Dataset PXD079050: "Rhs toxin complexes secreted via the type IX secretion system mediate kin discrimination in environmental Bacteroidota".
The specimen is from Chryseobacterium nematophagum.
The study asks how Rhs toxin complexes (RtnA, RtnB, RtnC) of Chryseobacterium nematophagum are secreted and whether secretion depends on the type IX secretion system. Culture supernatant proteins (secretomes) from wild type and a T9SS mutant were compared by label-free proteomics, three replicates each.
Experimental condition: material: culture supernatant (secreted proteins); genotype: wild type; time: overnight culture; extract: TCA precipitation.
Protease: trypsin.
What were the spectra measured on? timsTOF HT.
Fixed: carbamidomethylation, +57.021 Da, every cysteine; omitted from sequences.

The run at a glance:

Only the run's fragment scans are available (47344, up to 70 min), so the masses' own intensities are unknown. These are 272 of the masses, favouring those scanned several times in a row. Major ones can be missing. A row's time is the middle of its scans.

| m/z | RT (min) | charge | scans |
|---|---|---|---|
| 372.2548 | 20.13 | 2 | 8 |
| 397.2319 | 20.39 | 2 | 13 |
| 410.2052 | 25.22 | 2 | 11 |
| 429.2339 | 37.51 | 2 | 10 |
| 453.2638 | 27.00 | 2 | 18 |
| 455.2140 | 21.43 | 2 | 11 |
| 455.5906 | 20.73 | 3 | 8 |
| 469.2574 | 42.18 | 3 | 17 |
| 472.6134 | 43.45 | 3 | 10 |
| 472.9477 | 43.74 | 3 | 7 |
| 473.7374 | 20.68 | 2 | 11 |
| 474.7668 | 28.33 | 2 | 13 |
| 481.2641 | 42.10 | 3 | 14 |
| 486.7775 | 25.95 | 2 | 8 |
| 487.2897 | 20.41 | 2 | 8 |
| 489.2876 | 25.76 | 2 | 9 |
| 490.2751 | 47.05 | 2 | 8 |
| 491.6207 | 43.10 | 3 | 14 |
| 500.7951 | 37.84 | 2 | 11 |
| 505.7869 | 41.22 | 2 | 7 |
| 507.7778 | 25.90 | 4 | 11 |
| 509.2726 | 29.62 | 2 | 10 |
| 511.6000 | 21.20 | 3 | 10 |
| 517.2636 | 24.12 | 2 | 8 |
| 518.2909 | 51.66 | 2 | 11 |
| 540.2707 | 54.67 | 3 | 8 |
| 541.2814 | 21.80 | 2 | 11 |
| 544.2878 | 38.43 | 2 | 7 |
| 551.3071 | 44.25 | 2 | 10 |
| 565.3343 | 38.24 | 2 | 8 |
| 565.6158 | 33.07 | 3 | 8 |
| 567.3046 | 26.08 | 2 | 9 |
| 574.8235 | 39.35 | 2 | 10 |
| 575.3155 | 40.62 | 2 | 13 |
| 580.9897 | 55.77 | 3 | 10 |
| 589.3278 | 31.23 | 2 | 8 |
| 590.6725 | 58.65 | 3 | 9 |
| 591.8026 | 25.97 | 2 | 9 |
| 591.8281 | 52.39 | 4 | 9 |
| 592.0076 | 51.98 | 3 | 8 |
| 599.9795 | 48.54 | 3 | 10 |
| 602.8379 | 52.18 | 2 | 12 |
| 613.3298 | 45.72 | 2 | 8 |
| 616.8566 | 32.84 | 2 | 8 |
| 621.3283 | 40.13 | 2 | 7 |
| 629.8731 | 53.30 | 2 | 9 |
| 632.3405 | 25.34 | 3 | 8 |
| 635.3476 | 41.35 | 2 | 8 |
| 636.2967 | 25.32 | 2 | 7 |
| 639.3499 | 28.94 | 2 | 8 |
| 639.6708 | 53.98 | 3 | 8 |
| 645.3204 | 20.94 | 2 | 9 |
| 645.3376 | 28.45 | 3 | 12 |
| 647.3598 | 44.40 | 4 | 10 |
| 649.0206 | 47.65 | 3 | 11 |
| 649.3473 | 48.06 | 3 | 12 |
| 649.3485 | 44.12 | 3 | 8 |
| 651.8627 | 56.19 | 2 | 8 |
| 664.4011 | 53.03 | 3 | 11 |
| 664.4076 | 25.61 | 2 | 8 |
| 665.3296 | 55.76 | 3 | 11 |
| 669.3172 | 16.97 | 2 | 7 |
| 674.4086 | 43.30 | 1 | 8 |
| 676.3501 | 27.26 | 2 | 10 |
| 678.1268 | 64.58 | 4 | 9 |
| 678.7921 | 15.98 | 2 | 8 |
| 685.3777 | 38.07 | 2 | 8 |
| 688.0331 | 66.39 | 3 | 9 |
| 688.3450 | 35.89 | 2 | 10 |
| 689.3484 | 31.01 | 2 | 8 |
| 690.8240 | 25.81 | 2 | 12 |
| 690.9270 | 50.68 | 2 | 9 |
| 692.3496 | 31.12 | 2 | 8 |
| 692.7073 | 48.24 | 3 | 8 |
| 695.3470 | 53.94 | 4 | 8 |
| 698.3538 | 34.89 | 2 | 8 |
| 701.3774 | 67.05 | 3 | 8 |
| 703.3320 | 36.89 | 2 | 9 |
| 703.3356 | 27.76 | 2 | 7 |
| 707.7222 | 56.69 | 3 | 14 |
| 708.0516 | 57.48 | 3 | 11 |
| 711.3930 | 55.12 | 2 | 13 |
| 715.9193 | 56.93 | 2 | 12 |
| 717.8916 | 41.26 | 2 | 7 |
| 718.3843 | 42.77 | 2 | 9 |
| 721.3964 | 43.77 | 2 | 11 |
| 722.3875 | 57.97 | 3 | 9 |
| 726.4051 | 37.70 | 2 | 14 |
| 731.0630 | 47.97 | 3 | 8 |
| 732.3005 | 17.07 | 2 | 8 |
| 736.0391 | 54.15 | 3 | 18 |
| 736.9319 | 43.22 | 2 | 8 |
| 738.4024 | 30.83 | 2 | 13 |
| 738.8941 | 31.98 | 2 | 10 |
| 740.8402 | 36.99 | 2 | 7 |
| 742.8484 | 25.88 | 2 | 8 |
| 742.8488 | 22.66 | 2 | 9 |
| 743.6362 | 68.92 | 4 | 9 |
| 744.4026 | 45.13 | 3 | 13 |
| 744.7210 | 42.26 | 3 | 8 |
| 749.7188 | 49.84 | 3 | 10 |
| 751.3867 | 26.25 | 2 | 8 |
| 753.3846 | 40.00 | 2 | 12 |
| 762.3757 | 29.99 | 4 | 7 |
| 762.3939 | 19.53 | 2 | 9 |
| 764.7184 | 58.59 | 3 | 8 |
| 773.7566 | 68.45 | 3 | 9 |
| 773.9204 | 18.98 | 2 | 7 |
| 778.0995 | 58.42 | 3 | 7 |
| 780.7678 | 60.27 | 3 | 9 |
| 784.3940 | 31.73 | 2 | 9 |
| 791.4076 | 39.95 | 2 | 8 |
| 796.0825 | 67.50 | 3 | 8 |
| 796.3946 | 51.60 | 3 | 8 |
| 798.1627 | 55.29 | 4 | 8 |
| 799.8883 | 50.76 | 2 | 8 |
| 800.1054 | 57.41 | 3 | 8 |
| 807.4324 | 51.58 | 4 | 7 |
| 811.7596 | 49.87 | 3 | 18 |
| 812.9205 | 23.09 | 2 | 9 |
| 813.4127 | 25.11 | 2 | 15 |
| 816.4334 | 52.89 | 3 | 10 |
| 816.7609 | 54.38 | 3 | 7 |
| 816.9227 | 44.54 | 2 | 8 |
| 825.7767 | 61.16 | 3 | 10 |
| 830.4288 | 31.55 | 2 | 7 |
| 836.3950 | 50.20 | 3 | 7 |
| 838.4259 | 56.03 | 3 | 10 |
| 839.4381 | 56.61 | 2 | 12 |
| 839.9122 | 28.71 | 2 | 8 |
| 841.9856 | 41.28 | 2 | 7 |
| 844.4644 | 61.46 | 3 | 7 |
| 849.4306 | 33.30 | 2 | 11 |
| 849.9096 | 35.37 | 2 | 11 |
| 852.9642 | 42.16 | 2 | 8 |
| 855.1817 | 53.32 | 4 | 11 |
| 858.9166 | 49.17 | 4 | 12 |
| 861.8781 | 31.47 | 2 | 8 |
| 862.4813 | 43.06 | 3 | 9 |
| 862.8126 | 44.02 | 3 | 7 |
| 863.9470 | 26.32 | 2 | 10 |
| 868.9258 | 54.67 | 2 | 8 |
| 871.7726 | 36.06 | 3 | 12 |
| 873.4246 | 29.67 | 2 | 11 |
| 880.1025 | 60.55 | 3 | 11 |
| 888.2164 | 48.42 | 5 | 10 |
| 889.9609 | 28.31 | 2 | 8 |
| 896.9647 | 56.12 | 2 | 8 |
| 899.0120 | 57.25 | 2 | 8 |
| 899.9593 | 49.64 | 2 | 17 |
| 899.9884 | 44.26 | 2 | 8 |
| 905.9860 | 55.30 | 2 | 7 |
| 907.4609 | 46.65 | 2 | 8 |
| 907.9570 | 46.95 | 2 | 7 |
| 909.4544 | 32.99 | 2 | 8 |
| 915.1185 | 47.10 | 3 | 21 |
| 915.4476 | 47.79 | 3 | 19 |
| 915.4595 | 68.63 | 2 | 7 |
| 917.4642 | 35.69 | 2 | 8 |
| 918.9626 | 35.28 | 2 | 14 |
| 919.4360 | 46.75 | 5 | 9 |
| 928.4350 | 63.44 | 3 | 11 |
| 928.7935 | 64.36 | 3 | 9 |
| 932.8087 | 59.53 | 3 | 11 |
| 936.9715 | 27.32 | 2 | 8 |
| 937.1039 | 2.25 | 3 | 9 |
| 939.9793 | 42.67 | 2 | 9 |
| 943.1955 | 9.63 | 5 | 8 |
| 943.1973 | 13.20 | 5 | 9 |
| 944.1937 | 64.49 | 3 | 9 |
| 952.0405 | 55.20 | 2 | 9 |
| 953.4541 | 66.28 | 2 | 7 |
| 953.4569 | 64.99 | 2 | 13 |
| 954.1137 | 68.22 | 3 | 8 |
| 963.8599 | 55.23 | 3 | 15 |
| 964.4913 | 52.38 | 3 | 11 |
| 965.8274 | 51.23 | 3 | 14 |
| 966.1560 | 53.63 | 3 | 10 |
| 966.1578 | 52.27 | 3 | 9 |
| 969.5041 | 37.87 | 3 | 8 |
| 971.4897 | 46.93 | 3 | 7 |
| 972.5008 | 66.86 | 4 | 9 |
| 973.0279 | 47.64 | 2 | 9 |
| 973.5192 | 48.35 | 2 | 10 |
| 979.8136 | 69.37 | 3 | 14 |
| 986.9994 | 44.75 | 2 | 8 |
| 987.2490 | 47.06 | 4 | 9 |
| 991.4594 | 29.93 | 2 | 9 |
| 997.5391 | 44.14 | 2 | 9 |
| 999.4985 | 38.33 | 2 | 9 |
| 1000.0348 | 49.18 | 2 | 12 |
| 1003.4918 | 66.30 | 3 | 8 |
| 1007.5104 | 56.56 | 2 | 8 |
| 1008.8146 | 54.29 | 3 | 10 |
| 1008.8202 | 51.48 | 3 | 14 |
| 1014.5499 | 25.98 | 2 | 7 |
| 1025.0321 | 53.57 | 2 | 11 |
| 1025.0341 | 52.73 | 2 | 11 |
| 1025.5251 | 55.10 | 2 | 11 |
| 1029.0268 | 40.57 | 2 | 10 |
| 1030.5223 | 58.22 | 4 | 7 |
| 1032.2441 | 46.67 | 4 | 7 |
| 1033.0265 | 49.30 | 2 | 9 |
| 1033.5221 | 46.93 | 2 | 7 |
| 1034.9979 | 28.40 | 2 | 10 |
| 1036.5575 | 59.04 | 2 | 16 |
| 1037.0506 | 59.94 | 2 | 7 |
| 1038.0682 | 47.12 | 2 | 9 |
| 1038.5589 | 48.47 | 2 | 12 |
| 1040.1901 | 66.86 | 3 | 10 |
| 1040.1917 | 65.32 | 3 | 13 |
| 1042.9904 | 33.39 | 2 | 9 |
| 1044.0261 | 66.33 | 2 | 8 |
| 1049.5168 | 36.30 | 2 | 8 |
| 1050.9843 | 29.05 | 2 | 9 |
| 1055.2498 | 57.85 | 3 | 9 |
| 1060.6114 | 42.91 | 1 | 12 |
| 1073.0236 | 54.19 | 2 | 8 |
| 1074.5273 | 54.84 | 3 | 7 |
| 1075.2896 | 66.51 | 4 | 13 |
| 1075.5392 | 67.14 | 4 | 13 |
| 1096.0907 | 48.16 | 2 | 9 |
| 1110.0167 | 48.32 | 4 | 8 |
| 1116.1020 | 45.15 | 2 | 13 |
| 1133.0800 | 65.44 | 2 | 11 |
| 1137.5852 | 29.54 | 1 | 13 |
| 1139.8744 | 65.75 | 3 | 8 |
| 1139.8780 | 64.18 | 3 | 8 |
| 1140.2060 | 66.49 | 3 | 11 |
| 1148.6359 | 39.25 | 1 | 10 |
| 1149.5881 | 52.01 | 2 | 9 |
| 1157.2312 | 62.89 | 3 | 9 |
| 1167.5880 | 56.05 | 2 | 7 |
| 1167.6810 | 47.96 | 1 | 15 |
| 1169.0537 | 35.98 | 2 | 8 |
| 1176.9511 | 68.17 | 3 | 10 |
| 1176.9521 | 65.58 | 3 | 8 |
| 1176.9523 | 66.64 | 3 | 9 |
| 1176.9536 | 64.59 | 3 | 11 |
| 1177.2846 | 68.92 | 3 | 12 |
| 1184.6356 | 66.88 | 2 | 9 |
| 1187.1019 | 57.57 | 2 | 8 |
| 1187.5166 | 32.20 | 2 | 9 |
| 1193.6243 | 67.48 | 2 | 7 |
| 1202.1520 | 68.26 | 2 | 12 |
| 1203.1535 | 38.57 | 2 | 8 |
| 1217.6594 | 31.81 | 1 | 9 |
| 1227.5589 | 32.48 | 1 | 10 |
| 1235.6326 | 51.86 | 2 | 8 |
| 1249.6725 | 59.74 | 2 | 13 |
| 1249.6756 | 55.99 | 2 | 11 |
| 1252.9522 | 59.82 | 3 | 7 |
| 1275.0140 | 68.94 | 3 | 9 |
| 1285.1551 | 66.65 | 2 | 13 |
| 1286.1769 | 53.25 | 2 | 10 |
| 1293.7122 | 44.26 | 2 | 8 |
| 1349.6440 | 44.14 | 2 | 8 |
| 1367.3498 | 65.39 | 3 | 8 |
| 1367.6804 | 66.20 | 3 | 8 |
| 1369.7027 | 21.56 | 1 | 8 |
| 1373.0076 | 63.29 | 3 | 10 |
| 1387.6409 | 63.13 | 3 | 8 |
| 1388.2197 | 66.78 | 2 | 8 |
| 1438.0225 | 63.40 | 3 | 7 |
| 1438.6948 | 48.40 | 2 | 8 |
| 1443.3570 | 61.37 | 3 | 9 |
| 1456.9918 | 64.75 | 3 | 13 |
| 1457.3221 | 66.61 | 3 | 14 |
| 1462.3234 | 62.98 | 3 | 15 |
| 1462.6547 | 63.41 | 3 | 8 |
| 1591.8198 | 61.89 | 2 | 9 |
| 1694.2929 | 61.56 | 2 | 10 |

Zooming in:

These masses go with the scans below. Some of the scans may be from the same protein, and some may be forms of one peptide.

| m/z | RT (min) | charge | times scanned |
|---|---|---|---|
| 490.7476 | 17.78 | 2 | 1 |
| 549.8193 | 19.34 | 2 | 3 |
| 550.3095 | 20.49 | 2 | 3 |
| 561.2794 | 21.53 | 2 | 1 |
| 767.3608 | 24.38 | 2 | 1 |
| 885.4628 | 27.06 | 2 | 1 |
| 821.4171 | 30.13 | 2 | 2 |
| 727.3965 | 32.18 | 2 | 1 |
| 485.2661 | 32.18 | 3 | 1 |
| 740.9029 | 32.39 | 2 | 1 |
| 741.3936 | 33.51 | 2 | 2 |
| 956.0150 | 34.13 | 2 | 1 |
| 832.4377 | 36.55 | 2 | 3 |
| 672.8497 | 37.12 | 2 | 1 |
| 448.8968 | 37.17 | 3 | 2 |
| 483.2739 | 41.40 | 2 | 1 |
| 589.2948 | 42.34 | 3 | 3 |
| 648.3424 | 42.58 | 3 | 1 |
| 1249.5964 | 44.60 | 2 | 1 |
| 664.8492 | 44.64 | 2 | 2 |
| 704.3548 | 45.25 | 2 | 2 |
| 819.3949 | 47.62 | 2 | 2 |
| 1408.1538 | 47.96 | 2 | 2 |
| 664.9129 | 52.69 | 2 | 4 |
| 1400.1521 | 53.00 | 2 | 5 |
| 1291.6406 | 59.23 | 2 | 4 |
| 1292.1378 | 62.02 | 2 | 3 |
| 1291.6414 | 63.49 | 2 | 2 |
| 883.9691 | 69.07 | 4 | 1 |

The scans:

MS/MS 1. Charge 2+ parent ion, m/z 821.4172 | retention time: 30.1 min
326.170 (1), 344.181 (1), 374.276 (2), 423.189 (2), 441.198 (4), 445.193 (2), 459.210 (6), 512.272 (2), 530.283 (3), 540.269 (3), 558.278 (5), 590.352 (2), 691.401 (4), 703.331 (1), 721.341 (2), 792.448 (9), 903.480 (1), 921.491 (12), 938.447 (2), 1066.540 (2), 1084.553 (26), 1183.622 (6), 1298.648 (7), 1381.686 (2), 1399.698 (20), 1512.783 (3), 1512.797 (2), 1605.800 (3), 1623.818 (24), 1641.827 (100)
Potential peptides:
#1 ELTDVYETTTDKVK [firm]
Fragment matches:
326.170  b3-H2O
344.181  b3
374.276  y3
441.198  b4-H2O
459.210  b4
530.283  a5
540.269  b5-H2O
558.278  b5
590.352  y5
691.401  y6
703.331  b6-H2O
721.341  b6
792.448  y7
903.480  y8-H2O
921.491  y8
1066.540  y9-H2O
1084.553  y9
1183.622  y10
1298.648  y11
1381.686  y12-H2O
1399.698  y12
1512.783  y13
1641.827  p

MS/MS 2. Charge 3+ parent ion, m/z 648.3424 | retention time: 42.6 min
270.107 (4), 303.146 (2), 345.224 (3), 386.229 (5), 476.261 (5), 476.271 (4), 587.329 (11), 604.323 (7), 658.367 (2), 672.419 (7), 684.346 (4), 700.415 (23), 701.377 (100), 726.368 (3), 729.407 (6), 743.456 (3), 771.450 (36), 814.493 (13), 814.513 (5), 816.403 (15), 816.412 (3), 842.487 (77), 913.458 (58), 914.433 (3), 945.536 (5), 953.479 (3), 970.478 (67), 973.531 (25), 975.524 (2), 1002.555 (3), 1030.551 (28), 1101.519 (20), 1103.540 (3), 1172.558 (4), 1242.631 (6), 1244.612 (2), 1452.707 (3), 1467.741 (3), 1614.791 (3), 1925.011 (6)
Potential peptides:
#1 YRPLGIAAMGPDPQMIGR [firm]
Fragment matches:
270.107  int. GPD
303.146  b2-NH3
345.224  y3
386.229  b7++
476.261  y4
587.329  b5
604.323  y5
672.419  a6
684.346  y6-NH3
700.415  b6
701.377  y6
743.456  a7
771.450  b7
814.493  a8
816.403  y7
842.487  b8
913.458  y8
945.536  a9
970.478  y9
973.531  b9
1002.555  a10
1030.551  b10
1101.519  y10
1172.558  y11
1242.631  b12
1467.741  b14

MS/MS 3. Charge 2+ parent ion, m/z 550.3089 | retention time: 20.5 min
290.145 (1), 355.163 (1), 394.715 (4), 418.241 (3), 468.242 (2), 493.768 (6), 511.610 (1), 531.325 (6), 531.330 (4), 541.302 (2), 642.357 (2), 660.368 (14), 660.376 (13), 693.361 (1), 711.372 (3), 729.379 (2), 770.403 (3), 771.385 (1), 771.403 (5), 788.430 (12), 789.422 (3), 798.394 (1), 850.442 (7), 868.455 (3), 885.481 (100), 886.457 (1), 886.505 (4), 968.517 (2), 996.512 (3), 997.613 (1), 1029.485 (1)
Potential peptides:
#1 LTPQQ[Deamidated]IKDR [firm]
Fragment matches:
290.145  y2
355.163  int. PQQ[Deamidated]
394.715  y6++
418.241  y3
468.242  int. PQQ[Deamidated]I
493.768  y8++
531.325  y4
541.302  p-H2O++
642.357  y5-H2O
660.368  y5
711.372  int. PQQ[Deamidated]IKD
771.403  y6-NH3
788.430  y6
868.455  y7-NH3
885.481  y7
968.517  y8-H2O

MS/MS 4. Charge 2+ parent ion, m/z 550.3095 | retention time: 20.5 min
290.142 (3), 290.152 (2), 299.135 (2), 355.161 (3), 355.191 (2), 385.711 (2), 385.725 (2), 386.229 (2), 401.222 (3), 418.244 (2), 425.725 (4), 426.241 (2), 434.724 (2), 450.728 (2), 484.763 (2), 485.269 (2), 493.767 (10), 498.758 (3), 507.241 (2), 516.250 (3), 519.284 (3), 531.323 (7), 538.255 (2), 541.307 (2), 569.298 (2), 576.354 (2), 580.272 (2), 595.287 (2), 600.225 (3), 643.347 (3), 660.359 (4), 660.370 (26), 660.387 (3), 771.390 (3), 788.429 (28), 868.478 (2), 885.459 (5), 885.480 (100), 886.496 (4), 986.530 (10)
The same precursor as scan 3 and at about the same time. Recurring here: that scan's y2, y3, y4, y5, y6, y7 and y8++.
Potential peptides:
#1 LTPQQ[Deamidated]IKDR [firm]
Fragment matches:
290.142  y2
355.161  int. PQQ[Deamidated]
385.711  y6-H2O++
401.222  y3-NH3
418.244  y3
434.724  y7-NH3++
484.763  y8-H2O++
493.767  y8++
531.323  y4
541.307  p-H2O++
569.298  b5
643.347  y5-NH3
660.370  y5
771.390  y6-NH3
788.429  y6
885.480  y7
986.530  y8

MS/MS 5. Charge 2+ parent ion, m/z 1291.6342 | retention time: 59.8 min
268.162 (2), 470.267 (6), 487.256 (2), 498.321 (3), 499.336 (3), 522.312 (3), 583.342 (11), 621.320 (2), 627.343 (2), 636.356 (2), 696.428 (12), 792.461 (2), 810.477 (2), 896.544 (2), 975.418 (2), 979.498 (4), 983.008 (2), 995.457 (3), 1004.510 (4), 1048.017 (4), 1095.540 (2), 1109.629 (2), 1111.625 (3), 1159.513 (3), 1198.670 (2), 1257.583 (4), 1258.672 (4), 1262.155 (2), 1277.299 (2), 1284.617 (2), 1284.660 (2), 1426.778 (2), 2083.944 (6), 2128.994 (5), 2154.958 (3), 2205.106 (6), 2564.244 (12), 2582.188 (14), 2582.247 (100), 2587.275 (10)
Potential peptides:
#1 LLLDGALNGEISEVYDDENFVTR [good]
Fragment matches:
522.312  y4
583.342  b6
636.356  y5
696.428  b7
792.461  b8-H2O
810.477  b8
979.498  b10-NH3
995.457  y8
1109.629  b11
1257.583  y10

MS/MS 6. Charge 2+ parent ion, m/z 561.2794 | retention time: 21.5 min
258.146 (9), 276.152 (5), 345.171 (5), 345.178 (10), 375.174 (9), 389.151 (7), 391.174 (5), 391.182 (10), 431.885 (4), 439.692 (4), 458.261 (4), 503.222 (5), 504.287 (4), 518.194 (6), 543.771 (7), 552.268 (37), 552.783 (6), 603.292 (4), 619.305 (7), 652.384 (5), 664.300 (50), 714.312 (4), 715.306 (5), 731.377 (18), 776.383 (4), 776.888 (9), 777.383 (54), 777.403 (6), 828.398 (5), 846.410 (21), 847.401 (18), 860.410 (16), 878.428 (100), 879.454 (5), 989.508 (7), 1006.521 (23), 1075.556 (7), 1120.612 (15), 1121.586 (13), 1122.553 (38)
Potential peptides:
#1 DKTICIDEK [firm]
Fragment matches:
258.146  y2-H2O
276.152  y2
345.178  b3
389.151  int. CID
391.182  y3
458.261  b4
518.194  int. CIDE
552.268  p-H2O++
664.300  y5
731.377  b6
777.383  y6
828.398  b7-H2O
846.410  b7
860.410  y7-H2O
878.428  y7
989.508  y8-NH3
1006.521  y8

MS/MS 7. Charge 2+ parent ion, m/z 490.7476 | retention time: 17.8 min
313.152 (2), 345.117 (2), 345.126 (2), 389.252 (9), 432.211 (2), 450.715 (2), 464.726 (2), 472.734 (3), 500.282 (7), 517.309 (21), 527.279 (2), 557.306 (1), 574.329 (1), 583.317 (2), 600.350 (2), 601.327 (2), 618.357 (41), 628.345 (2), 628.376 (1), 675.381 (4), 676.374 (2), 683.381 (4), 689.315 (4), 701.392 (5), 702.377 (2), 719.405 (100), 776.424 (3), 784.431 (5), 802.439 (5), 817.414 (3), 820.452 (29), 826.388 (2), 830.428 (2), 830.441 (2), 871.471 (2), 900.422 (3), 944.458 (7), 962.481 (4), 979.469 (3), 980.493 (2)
Potential peptides:
#1 CTTTQTIR [firm]
Fragment matches:
345.126  b3-H2O
389.252  y3
432.211  int. TTTQ
500.282  y4-NH3
517.309  y4
600.350  y5-H2O
601.327  y5-NH3
618.357  y5
701.392  y6-H2O
702.377  y6-NH3
719.405  y6
802.439  y7-H2O
820.452  y7

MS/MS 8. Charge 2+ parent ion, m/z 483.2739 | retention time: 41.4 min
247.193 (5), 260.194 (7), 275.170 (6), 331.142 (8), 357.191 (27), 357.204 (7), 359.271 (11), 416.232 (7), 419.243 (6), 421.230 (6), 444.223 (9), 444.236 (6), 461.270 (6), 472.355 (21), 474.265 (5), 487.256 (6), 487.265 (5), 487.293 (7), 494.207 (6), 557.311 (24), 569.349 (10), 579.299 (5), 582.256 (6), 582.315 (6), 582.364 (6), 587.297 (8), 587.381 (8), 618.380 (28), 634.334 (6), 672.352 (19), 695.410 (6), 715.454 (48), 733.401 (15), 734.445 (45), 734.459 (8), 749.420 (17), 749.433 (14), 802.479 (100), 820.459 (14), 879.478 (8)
Potential peptides:
#1 YSGWILVK [firm]
Fragment matches:
331.142  int. SGW
359.271  y3
472.355  y4
474.265  p-H2O++
494.207  b4
715.454  y6
802.479  y7

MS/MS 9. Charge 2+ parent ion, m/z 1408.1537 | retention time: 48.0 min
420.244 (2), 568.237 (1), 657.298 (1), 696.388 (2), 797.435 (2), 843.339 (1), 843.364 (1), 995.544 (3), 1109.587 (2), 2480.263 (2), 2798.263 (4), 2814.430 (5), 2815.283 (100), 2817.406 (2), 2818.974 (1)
Potential peptides:
#1 YYTSAADAMAGTNEIM[Oxidation]NPTTYLSVSK [tentative]
#2 YYTSAADAM[Oxidation]AGTNEIMNPTTYLSVSK [tentative]
The site of the modification is ambiguous.
Fragment matches for the leading candidate:
420.244  y4
568.237  b5-H2O
657.298  b6
696.388  y6
797.435  y7
843.364  b8
995.544  y9
1109.587  y10
2815.283  p

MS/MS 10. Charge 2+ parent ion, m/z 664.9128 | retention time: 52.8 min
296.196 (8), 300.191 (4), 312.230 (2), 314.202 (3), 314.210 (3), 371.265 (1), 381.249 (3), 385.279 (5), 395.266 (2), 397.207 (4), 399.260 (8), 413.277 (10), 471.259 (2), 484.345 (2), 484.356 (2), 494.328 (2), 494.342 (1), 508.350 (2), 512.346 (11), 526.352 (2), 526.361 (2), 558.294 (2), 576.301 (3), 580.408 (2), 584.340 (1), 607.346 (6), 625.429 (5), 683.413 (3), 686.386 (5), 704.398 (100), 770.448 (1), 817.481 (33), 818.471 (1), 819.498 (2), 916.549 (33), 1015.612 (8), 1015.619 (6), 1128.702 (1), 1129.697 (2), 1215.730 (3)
Potential peptides:
#1 ISLVVLPPIYSK [firm]
Fragment matches:
296.196  b3-H2O
300.191  int. SLV
312.230  int. LVV
314.210  b3
385.279  a4
395.266  b4-H2O
397.207  y3
399.260  int. SLVV
413.277  b4
471.259  int. PPIY
494.328  b5-H2O
512.346  b5
558.294  int. PPIYS
607.346  y5
625.429  b6
686.386  y6-H2O
704.398  y6
817.481  y7
916.549  y8
1015.619  y9
1128.702  y10
1129.697  y10 iso1
1215.730  y11

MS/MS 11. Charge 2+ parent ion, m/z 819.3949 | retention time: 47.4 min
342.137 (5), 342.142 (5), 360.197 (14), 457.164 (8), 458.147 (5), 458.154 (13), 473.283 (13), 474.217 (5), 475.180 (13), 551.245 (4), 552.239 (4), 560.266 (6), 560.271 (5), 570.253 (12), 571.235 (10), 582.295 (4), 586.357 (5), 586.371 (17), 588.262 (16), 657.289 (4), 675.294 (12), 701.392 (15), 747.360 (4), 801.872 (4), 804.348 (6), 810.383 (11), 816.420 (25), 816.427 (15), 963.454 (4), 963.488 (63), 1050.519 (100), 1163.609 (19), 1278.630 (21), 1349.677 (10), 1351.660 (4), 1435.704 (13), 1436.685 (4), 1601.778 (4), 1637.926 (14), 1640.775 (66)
Potential peptides:
#1 NSSADLSFDDLINAR [firm]
Fragment matches:
342.142  b4-H2O
360.197  y3
457.164  b5-H2O
458.154  b5-NH3
473.283  y4
475.180  b5
560.266  a6
570.253  b6-H2O
571.235  b6-NH3
586.371  y5
588.262  b6
657.289  b7-H2O
675.294  b7
701.392  y6
804.348  b8-H2O
810.383  p-H2O++
816.420  y7
963.488  y8
1050.519  y9
1163.609  y10
1278.630  y11
1349.677  y12
1436.685  y13

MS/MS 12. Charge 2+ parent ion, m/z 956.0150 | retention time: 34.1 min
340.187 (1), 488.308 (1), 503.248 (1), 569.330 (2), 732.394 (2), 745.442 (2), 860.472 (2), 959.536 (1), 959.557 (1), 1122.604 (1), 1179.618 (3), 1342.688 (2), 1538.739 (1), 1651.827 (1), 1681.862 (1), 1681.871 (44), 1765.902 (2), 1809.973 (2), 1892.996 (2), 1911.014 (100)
Potential peptides:
#1 TKPLEYGYVDEKDILK [firm]
Fragment matches:
340.187  int. PLE
488.308  y4
503.248  int. PLEY
569.330  b5
732.394  b6
745.442  y6
860.472  y7
959.536  y8
1122.604  y9
1179.618  y10
1342.688  y11
1538.739  b13
1651.827  b14
1681.871  y14
1809.973  y15
1911.014  p

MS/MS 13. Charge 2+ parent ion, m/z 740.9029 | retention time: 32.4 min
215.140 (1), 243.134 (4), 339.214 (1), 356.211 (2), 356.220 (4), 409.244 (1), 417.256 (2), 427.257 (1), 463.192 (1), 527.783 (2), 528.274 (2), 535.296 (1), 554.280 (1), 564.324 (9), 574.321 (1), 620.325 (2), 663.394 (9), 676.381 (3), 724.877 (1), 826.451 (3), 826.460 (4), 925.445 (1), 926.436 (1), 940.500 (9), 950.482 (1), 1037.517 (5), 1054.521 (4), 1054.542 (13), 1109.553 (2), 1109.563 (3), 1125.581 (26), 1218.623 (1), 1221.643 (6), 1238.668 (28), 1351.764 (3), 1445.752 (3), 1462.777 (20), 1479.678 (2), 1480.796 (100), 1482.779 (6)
Potential peptides:
#1 EILANNYVFNRK [firm]
Fragment matches:
215.140  a2
243.134  b2
356.220  b3
409.244  b4-H2O
417.256  y3
427.257  b4
463.192  int. ANNY
527.783  y8++
564.324  y4
663.394  y5
676.381  y11++
826.460  y6
940.500  y7
1037.517  y8-NH3
1054.542  y8
1125.581  y9
1221.643  y10-NH3
1238.668  y10
1351.764  y11
1480.796  p

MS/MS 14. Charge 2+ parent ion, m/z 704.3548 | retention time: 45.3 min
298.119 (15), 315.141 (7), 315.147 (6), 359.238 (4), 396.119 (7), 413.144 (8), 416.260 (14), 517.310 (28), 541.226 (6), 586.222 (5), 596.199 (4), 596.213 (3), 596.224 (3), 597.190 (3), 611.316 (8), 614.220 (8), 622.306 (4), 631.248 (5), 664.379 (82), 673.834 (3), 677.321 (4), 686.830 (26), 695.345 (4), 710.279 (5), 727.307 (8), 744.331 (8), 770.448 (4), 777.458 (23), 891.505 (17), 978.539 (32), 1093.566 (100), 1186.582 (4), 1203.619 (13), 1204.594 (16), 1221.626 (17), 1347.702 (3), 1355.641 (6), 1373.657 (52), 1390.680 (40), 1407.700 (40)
Potential peptides:
#1 WQDSNIFTGLAR [firm]
Fragment matches:
298.119  b2-NH3
315.147  b2
359.238  y3
413.144  b3-NH3
416.260  y4
517.310  y5
611.316  y11++
614.220  b5-NH3
631.248  b5
664.379  y6
695.345  p-H2O++
727.307  b6-NH3
744.331  b6
777.458  y7
891.505  y8
978.539  y9
1093.566  y10
1203.619  y11-H2O
1204.594  y11-NH3
1221.626  y11
1407.700  p

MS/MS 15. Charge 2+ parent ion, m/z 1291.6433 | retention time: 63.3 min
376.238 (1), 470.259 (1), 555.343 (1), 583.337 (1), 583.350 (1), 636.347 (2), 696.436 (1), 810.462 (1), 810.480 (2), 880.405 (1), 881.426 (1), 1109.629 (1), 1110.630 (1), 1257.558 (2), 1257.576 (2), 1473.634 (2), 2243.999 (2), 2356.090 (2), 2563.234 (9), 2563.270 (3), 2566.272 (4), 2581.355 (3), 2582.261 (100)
The same precursor as scan 5, but 3 min later. Shared peaks include scan 5's b6, b7, b8, b11, y5 and y10.
Potential peptides:
#1 LLLDGALNGEISEVYDDENFVTR [good]
Fragment matches:
583.350  b6
636.347  y5
696.436  b7
810.480  b8
880.405  y7
1109.629  b11
1110.630  b11 iso1
1257.576  y10
1473.634  y12
2356.090  y21
2582.261  p

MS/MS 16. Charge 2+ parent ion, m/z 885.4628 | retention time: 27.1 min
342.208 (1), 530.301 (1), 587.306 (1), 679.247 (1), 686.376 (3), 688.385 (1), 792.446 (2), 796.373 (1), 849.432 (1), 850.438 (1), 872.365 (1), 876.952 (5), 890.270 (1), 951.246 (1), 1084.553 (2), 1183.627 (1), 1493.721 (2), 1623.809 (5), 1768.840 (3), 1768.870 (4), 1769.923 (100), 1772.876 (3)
Compared with scan 1, the neutral mass is about 128.09 Da heavier. Recurring here: scan 1's y7, y9 and y10. Shifted by that mass: scan 1's b4 to 587.306 (b5 here), b5 to 686.376 (b6 here), b6 to 849.432 (b7 here).
Potential peptides:
#1 KELTDVYETTTDKVK [good]
Fragment matches:
587.306  b5
686.376  b6
792.446  y7
849.432  b7
850.438  b7 iso1
876.952  p-NH3++
1084.553  y9
1183.627  y10
1623.809  b14
1769.923  p

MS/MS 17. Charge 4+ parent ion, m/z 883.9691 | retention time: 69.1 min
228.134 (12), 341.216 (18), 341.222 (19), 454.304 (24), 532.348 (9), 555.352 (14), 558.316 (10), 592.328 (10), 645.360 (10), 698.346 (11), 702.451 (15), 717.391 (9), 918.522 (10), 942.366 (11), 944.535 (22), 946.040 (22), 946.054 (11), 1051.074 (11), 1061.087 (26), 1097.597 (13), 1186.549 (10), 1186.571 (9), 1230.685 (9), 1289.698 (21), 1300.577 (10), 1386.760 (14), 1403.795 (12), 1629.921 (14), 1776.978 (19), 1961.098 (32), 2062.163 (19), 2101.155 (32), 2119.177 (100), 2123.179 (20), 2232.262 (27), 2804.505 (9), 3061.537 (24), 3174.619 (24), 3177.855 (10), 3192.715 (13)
Potential peptides:
#1 NIILTECNNNNIGTAIFNLLSANVTDVAGVTKK selected as M+1 [good]
Fragment matches:
228.134  b2
341.216  b3
454.304  b4
532.348  y5
555.352  b5
645.360  y13++
702.451  y7
918.522  y9
1051.074  y21-H2O++
1186.549  b10
1230.685  y24++
1289.698  y13
1300.577  b11
1629.921  y16
1776.978  y17
1961.098  y19
2062.163  y20
2101.155  y21-H2O
2119.177  y21
2232.262  y22
3061.537  y29-NH3
3174.619  y30-NH3

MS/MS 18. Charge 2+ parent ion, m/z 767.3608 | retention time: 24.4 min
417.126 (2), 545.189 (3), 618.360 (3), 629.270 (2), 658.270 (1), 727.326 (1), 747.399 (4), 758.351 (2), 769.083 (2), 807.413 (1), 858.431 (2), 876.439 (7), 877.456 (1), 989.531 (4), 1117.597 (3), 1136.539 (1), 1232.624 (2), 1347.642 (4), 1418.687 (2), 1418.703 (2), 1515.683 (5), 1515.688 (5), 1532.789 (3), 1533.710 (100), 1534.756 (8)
Potential peptides:
#1 DADDQIEESDRIK [firm]
Fragment matches:
417.126  b4
545.189  b5
618.360  y5
658.270  b6
747.399  y6
758.351  p-H2O++
858.431  y7-H2O
876.439  y7
989.531  y8
1117.597  y9
1232.624  y10
1347.642  y11
1418.687  y12
1533.710  p

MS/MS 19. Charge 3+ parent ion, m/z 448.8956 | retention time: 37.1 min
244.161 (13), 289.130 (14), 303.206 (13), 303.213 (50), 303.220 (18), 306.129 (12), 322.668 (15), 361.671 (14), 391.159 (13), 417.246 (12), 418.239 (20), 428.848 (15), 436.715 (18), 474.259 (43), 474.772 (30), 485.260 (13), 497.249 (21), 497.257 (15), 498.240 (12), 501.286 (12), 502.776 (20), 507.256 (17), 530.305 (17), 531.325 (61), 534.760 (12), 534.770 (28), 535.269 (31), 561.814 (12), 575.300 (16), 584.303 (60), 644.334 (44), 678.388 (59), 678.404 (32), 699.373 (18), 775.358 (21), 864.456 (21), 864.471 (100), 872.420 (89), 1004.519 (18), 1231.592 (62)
Potential peptides:
#1 IYGM[Oxidation]WFIDKR [firm]
Fragment matches:
303.213  y2
418.239  y3
497.249  y7-H2O++
531.325  y4
534.770  y8++
535.269  y8++ iso1
678.388  y5
864.471  y6
1231.592  y9

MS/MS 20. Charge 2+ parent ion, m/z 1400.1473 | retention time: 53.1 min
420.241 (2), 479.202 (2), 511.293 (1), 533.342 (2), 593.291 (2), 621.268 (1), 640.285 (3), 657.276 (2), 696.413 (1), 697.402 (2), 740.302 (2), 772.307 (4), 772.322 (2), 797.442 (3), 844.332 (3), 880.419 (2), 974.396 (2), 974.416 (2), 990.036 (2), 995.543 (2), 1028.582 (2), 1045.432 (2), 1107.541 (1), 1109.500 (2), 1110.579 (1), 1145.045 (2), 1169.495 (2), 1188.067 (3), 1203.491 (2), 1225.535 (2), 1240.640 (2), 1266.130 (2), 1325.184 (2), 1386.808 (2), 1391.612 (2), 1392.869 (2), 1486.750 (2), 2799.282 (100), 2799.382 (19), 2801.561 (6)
Potential peptides:
#1 YYTSAADAMAGTNEIMNPTTYLSVSK [good]
Fragment matches:
420.241  y4
657.276  b6
772.322  b7
797.442  y7
974.396  b9
995.543  y9
1045.432  b10
1107.541  y21++
1203.491  b12
1240.640  y11
1391.612  p-NH3++
2799.282  p

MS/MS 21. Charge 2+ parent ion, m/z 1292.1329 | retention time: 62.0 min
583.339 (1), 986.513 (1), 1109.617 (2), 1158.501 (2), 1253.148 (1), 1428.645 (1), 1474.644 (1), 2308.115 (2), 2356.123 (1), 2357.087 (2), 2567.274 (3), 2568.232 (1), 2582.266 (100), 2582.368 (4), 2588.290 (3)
Potential peptides: unassigned

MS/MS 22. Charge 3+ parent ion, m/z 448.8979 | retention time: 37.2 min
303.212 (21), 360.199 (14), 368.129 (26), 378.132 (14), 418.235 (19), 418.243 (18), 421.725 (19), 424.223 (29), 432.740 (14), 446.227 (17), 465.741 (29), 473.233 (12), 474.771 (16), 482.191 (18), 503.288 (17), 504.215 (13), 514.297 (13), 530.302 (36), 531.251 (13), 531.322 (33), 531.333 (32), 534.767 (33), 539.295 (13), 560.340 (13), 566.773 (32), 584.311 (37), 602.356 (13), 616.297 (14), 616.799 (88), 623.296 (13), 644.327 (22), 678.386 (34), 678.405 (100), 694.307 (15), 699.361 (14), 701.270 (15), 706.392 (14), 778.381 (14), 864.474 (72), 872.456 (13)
Same precursor as scan 19 and at about the same time. Shared peaks include that scan's y2, y3, y4, y5, y6 and y8++.
Potential peptides:
#1 IYGM[Oxidation]WFIDKR [firm]
Fragment matches:
303.212  y2
418.243  y3
424.223  y6-NH3++
432.740  y6++
514.297  y4-NH3
531.322  y4
534.767  y8++
616.297  y9++
678.386  y5
864.474  y6

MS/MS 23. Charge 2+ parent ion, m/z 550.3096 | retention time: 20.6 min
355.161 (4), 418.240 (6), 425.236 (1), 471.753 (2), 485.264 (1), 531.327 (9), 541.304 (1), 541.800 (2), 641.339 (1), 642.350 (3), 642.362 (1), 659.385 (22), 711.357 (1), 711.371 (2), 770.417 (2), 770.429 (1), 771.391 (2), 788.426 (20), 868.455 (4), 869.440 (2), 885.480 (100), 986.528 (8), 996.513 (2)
The same precursor as scan 4 and at about the same time. A modification may sit on another residue here, which would move the fragments between the two sites. Recurring here: that scan's y3, y4, y6, y7 and y8.
Potential peptides:
#1 LTPQ[Deamidated]QIKDR [good]
Fragment matches:
355.161  int. PQ[Deamidated]Q
418.240  y3
531.327  y4
541.304  p-H2O++
541.800  p-NH3++
642.362  y5-NH3
659.385  y5
711.371  int. PQ[Deamidated]QIKD
770.417  y6-H2O
788.426  y6
868.455  y7-NH3
885.480  y7
986.528  y8

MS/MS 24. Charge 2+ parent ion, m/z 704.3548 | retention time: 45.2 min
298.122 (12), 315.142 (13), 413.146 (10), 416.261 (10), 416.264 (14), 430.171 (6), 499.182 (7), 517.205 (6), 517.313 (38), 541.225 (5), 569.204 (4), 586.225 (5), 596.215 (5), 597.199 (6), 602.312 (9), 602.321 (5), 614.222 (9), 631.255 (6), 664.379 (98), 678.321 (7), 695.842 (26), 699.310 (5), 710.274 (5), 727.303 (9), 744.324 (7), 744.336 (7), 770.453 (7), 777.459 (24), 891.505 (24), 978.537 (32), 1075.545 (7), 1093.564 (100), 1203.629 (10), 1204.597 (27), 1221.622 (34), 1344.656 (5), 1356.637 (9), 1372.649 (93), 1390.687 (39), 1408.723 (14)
The same precursor as scan 14 and at about the same time. Shared peaks include scan 14's y4, y5, y6, y7, y8, y9, y10 and y11.
Potential peptides:
#1 WQDSNIFTGLAR [firm]
Fragment matches:
298.122  b2-NH3
315.142  b2
413.146  b3-NH3
416.261  y4
430.171  b3
517.205  b4
517.313  y5
602.312  y11-H2O++
614.222  b5-NH3
631.255  b5
664.379  y6
695.842  p-NH3++
727.303  b6-NH3
744.336  b6
777.459  y7
891.505  y8
978.537  y9
1075.545  y10-H2O
1093.564  y10
1203.629  y11-H2O
1204.597  y11-NH3
1221.622  y11

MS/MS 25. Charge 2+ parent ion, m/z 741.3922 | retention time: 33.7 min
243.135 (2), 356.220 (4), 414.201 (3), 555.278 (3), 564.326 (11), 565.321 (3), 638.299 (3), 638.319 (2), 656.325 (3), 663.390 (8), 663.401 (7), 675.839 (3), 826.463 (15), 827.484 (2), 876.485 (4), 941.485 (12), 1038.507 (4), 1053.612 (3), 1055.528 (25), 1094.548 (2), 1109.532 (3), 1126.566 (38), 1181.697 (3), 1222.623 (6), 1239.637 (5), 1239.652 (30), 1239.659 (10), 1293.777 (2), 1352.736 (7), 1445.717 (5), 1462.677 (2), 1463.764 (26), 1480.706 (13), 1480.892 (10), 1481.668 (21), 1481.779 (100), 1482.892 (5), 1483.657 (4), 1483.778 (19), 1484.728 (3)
Against scan 13, the neutral mass is about 0.98 Da heavier. Shared peaks include that scan's b2, b3, y4, y5 and y6. Moved by the same mass: scan 13's y7 to 941.485, y8 to 1055.528, y9 to 1126.566, y10 to 1239.652, y11 to 1352.736.
Potential peptides:
#1 EILANN[Deamidated]YVFNRK [firm]
Fragment matches:
243.135  b2
356.220  b3
414.201  int. LANN[Deamidated]
555.278  y9-NH3++
564.326  y4
638.319  b6-H2O
656.325  b6
663.390  y5
826.463  y6
941.485  y7
1038.507  y8-NH3
1055.528  y8
1109.532  y9-NH3
1126.566  y9
1222.623  y10-NH3
1239.652  y10
1352.736  y11
1481.779  p

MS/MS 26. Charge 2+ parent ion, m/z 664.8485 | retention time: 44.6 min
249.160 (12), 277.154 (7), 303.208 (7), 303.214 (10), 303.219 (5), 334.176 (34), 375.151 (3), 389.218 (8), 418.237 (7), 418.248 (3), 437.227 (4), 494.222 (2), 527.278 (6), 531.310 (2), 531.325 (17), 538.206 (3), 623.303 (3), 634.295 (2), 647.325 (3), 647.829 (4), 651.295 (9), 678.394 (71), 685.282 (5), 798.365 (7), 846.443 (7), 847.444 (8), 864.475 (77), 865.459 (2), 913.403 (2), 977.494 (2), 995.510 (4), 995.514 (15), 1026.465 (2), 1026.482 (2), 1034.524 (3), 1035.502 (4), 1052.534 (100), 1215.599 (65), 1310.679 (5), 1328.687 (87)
Against scan 19, the neutral mass is about 15.98 Da lighter. The peaks in common include scan 19's y2, y3, y4, y5 and y6. Moved by the same mass: that scan's y9 to 1215.599.
Potential peptides:
#1 IYGMWFIDKR [firm]
Fragment matches:
249.160  a2
277.154  b2
303.214  y2
334.176  b3
375.151  int. GMW
418.237  y3
531.325  y4
623.303  a5
651.295  b5
678.394  y5
798.365  b6
847.444  y6-NH3
864.475  y6
977.494  y7-H2O
995.514  y7
1026.482  b8
1034.524  y8-H2O
1035.502  y8-NH3
1052.534  y8
1215.599  y9
1328.687  p

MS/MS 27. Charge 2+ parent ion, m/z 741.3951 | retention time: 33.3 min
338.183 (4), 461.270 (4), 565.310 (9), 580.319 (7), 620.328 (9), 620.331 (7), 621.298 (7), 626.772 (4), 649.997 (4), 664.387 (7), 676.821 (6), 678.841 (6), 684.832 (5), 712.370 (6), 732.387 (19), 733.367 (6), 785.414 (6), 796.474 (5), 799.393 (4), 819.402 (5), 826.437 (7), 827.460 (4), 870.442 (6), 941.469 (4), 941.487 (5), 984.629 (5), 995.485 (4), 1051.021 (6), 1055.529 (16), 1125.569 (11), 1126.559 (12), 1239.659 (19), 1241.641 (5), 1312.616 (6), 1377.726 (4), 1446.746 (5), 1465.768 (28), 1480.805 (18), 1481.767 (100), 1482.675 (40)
The same precursor as scan 25 and at about the same time. A modification may sit on another residue here, which would move the fragments between the two sites. Recurring here: scan 25's y7, y8, y9 and y10.
Potential peptides:
#1 EILANNYVFN[Deamidated]RK [fair]
#2 EILANNYVFNR[Deamidated]K [speculative]
The site of the modification is ambiguous.
Fragment matches for the leading candidate:
565.310  y4
620.328  y10++
664.387  y5
732.387  p-H2O++
941.487  y7
1055.529  y8
1126.559  y9
1239.659  y10

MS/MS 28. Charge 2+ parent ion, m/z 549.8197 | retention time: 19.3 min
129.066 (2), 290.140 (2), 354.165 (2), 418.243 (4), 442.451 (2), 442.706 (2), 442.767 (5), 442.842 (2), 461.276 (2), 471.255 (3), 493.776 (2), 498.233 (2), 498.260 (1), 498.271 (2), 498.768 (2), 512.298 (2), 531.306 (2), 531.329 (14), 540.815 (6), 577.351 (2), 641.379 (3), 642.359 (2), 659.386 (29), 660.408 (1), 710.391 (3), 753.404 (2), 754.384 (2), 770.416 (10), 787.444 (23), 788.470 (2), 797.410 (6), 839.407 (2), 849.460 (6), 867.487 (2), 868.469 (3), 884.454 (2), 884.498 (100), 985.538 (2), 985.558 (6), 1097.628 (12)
Against scan 3, this peptide measures about 0.98 Da lighter. Recurring here: that scan's y3 and y4. Shifted by that mass: scan 3's y5 to 659.386, y6 to 787.444, y7 to 884.498.
Potential peptides:
#1 LTPQQIKDR [firm]
Fragment matches:
418.243  y3
531.329  y4
540.815  p-H2O++
641.379  y5-H2O
642.359  y5-NH3
659.386  y5
710.391  int. PQQIKD
770.416  y6-NH3
787.444  y6
884.498  y7
985.538  y8

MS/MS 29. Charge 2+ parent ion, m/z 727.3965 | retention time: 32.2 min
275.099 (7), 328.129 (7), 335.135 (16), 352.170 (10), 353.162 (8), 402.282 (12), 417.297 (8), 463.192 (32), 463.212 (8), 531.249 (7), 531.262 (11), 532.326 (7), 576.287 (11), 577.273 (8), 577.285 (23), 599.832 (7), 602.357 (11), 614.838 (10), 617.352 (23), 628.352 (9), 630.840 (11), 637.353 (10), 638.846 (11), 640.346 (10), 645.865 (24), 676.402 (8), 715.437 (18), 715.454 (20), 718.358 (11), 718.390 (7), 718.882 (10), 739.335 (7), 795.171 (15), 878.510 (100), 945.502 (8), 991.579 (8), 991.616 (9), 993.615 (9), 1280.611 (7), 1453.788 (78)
Potential peptides:
#1 YGNQLYLADKIR [firm]
Fragment matches:
335.135  b3
463.192  b4
576.287  b5
602.357  y5
617.352  y10++
637.353  y11-NH3++
640.346  b11++
645.865  y11++
715.454  y6
718.390  p-H2O++
718.882  p-NH3++
739.335  b6
878.510  y7
991.579  y8
1453.788  p

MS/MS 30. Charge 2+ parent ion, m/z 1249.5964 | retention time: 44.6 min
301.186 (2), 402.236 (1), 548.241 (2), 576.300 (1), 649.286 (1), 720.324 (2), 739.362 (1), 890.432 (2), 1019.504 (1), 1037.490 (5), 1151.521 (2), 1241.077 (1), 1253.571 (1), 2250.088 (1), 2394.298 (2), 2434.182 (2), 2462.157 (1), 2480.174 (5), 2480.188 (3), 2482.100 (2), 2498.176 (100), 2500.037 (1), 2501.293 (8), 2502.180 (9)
Potential peptides:
#1 TM[Oxidation]ADLTAGINEITNPSNYSSTPGK [good]
Fragment matches:
301.186  y3
402.236  y4
548.241  b5
576.300  y6
649.286  b6
720.324  b7
739.362  y7
890.432  b9
1037.490  y10
1151.521  y11
1241.077  p-NH3++
2250.088  y22
2498.176  p

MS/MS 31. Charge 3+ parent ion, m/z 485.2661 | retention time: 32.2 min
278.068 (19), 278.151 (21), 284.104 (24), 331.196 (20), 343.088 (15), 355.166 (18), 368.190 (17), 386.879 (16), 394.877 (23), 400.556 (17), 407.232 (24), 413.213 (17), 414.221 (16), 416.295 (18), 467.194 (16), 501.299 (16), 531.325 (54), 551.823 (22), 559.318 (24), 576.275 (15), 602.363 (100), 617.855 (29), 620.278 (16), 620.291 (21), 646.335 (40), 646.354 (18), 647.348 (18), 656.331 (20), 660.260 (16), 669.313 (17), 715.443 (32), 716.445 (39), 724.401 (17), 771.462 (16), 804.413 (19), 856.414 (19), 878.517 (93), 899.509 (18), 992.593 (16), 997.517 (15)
Same neutral mass as scan 29, at another charge and at about the same time. The peaks in common include that scan's b5, y5, y6 and y7.
Potential peptides:
#1 YGNQLYLADKIR [good]
Fragment matches:
413.213  int. GNQL
416.295  y3
531.325  y4
551.823  y9-NH3++
576.275  b5
602.363  y5
715.443  y6
878.517  y7

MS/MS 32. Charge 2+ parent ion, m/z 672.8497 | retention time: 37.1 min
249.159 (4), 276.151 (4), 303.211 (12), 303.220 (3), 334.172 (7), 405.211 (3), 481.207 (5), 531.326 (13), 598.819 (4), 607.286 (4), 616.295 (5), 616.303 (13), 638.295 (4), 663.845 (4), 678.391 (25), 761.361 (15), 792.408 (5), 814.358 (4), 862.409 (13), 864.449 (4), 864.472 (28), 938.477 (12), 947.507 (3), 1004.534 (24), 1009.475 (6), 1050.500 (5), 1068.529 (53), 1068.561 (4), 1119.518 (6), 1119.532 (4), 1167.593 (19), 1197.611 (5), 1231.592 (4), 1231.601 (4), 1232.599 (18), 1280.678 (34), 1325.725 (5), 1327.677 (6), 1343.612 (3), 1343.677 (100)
Same neutral mass as scan 22, at another charge and at about the same time. The peaks in common include scan 22's y2, y4, y5, y6 and y9++.
Potential peptides:
#1 IYGM[Oxidation]WFIDKR [firm]
Fragment matches:
249.159  a2
303.211  y2
334.172  b3
481.207  b4
531.326  y4
607.286  y9-H2O++
616.303  y9++
663.845  p-H2O++
678.391  y5
814.358  b6
864.472  y6
947.507  y7-CH4SO
1004.534  y8-CH4SO
1050.500  y8-H2O
1068.529  y8
1167.593  y9-CH4SO
1231.592  y9

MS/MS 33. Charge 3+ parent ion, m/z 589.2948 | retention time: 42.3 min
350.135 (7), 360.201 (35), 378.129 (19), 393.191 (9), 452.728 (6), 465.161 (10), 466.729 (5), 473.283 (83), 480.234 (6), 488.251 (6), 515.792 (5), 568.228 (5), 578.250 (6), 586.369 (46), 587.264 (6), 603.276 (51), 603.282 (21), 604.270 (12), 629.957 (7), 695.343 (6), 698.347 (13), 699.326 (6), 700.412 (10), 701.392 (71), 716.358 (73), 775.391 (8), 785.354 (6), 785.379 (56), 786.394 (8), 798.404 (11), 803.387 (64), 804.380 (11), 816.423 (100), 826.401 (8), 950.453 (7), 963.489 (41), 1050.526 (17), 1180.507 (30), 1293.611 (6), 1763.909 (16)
Against scan 11, this peptide measures about 128.09 Da heavier. The peaks in common include scan 11's y3, y4, y5, y6, y7, y8 and y9. Moved by the same mass: scan 11's b5 to 603.276 (b6 here), b6 to 716.358 (b7 here), b7 to 803.387 (b8 here).
Potential peptides:
#1 KNSSADLSFDDLINAR [firm]
Fragment matches:
350.135  int. SFD
360.201  y3
378.129  int. FDD
393.191  b8-H2O++
465.161  int. SFDD
466.729  b9-H2O++
473.283  y4
488.251  b5
586.369  y5
603.276  b6
695.343  b13-NH3++
698.347  b7-H2O
699.326  b7-NH3
701.392  y6
716.358  b7
775.391  a8
785.379  b8-H2O
798.404  y7-H2O
803.387  b8
816.423  y7
950.453  b9
963.489  y8
1050.526  y9
1180.507  b11
1293.611  b12

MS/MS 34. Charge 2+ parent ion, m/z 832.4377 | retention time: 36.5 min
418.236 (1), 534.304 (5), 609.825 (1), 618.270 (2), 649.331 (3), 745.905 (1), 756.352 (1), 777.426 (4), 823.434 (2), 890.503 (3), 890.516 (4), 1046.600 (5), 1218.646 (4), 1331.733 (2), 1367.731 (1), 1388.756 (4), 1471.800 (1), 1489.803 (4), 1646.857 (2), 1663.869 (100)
Potential peptides:
#1 SSTGLGDGVIKDYVPR [firm]
Fragment matches:
534.304  y4
609.825  y11++
618.270  b7
649.331  y5
756.352  b9-H2O
777.426  y6
823.434  p-H2O++
890.503  y7
1046.600  y9
1218.646  y11
1331.733  y12
1388.756  y13
1471.800  y14-H2O
1489.803  y14
1663.869  p

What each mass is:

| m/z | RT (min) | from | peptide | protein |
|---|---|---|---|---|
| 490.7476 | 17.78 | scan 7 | CTTTQTIR | L-type lectin-like domain-containing protein (A0A3M7LE36) |
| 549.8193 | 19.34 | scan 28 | LTPQQIKDR | gldN |
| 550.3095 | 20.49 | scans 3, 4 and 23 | LTPQQ[Deamidated]IKDR | gldN |
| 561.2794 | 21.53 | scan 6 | DKTICIDEK | L-type lectin-like domain-containing protein (A0A3M7LE36) |
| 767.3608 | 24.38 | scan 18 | DADDQIEESDRIK | gldN |
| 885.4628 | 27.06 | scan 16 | KELTDVYETTTDKVK | gldN |
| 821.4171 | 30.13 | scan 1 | ELTDVYETTTDKVK | gldN |
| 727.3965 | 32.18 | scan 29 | YGNQLYLADKIR | L-type lectin-like domain-containing protein (A0A3M7LE36) |
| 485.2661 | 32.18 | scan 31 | YGNQLYLADKIR | L-type lectin-like domain-containing protein (A0A3M7LE36) |
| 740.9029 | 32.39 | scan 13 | EILANNYVFNRK | gldN |
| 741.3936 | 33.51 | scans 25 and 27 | EILANN[Deamidated]YVFNRK | gldN |
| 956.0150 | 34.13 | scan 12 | TKPLEYGYVDEKDILK | gldN |
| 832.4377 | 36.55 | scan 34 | SSTGLGDGVIKDYVPR | gldN |
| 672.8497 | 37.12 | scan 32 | IYGM[Oxidation]WFIDKR | gldN |
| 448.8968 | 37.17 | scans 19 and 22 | IYGM[Oxidation]WFIDKR | gldN |
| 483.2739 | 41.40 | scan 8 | YSGWILVK | L-type lectin-like domain-containing protein (A0A3M7LE36) |
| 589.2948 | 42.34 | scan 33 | KNSSADLSFDDLINAR | gldN |
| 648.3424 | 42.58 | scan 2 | YRPLGIAAMGPDPQMIGR | gldN |
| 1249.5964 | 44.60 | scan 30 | TM[Oxidation]ADLTAGINEITNPSNYSSTPGK | L-type lectin-like domain-containing protein (A0A3M7LE36) |
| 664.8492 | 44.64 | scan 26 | IYGMWFIDKR | gldN |
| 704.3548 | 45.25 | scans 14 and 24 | WQDSNIFTGLAR | L-type lectin-like domain-containing protein (A0A3M7LE36) |
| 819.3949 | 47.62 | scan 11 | NSSADLSFDDLINAR | gldN |
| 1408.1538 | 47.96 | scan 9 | YYTSAADAMAGTNEIM[Oxidation]NPTTYLSVSK (site uncertain) | L-type lectin-like domain-containing protein (A0A3M7LE36) |
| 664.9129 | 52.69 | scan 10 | ISLVVLPPIYSK | L-type lectin-like domain-containing protein (A0A3M7LE36) |
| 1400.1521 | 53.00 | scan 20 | YYTSAADAMAGTNEIMNPTTYLSVSK | L-type lectin-like domain-containing protein (A0A3M7LE36) |
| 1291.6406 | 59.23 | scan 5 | LLLDGALNGEISEVYDDENFVTR | gldN |
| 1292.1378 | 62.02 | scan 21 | no label | - |
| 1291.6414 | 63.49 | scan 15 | LLLDGALNGEISEVYDDENFVTR | gldN |
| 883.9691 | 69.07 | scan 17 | NIILTECNNNNIGTAIFNLLSANVTDVAGVTKK selected as M+1 | L-type lectin-like domain-containing protein (A0A3M7LE36) |

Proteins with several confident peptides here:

- Scans 1, 2, 3, 4, 5, 11, 12, 13, 15, 16, 18, 19, 22, 23, 25, 26, 27, 28, 32, 33 and 34: 12 peptides of Gliding motility protein GldN (gldN, A0A3M7LAE5). These scans cover residues 50-65, 102-133, 159-173, 177-186, 192-209, 236-262 and 271-299 of its 312 residues.
- Scans 6, 7, 8, 9, 10, 14, 17, 20, 24, 29, 30 and 31: 9 peptides of L-type lectin-like domain-containing protein (D1632_03300, A0A3M7LE36). These scans cover residues 348-380, 384-407, 470-495, 513-524, 528-536, 576-583, 622-633, 692-703 and 739-746 of its 749 residues.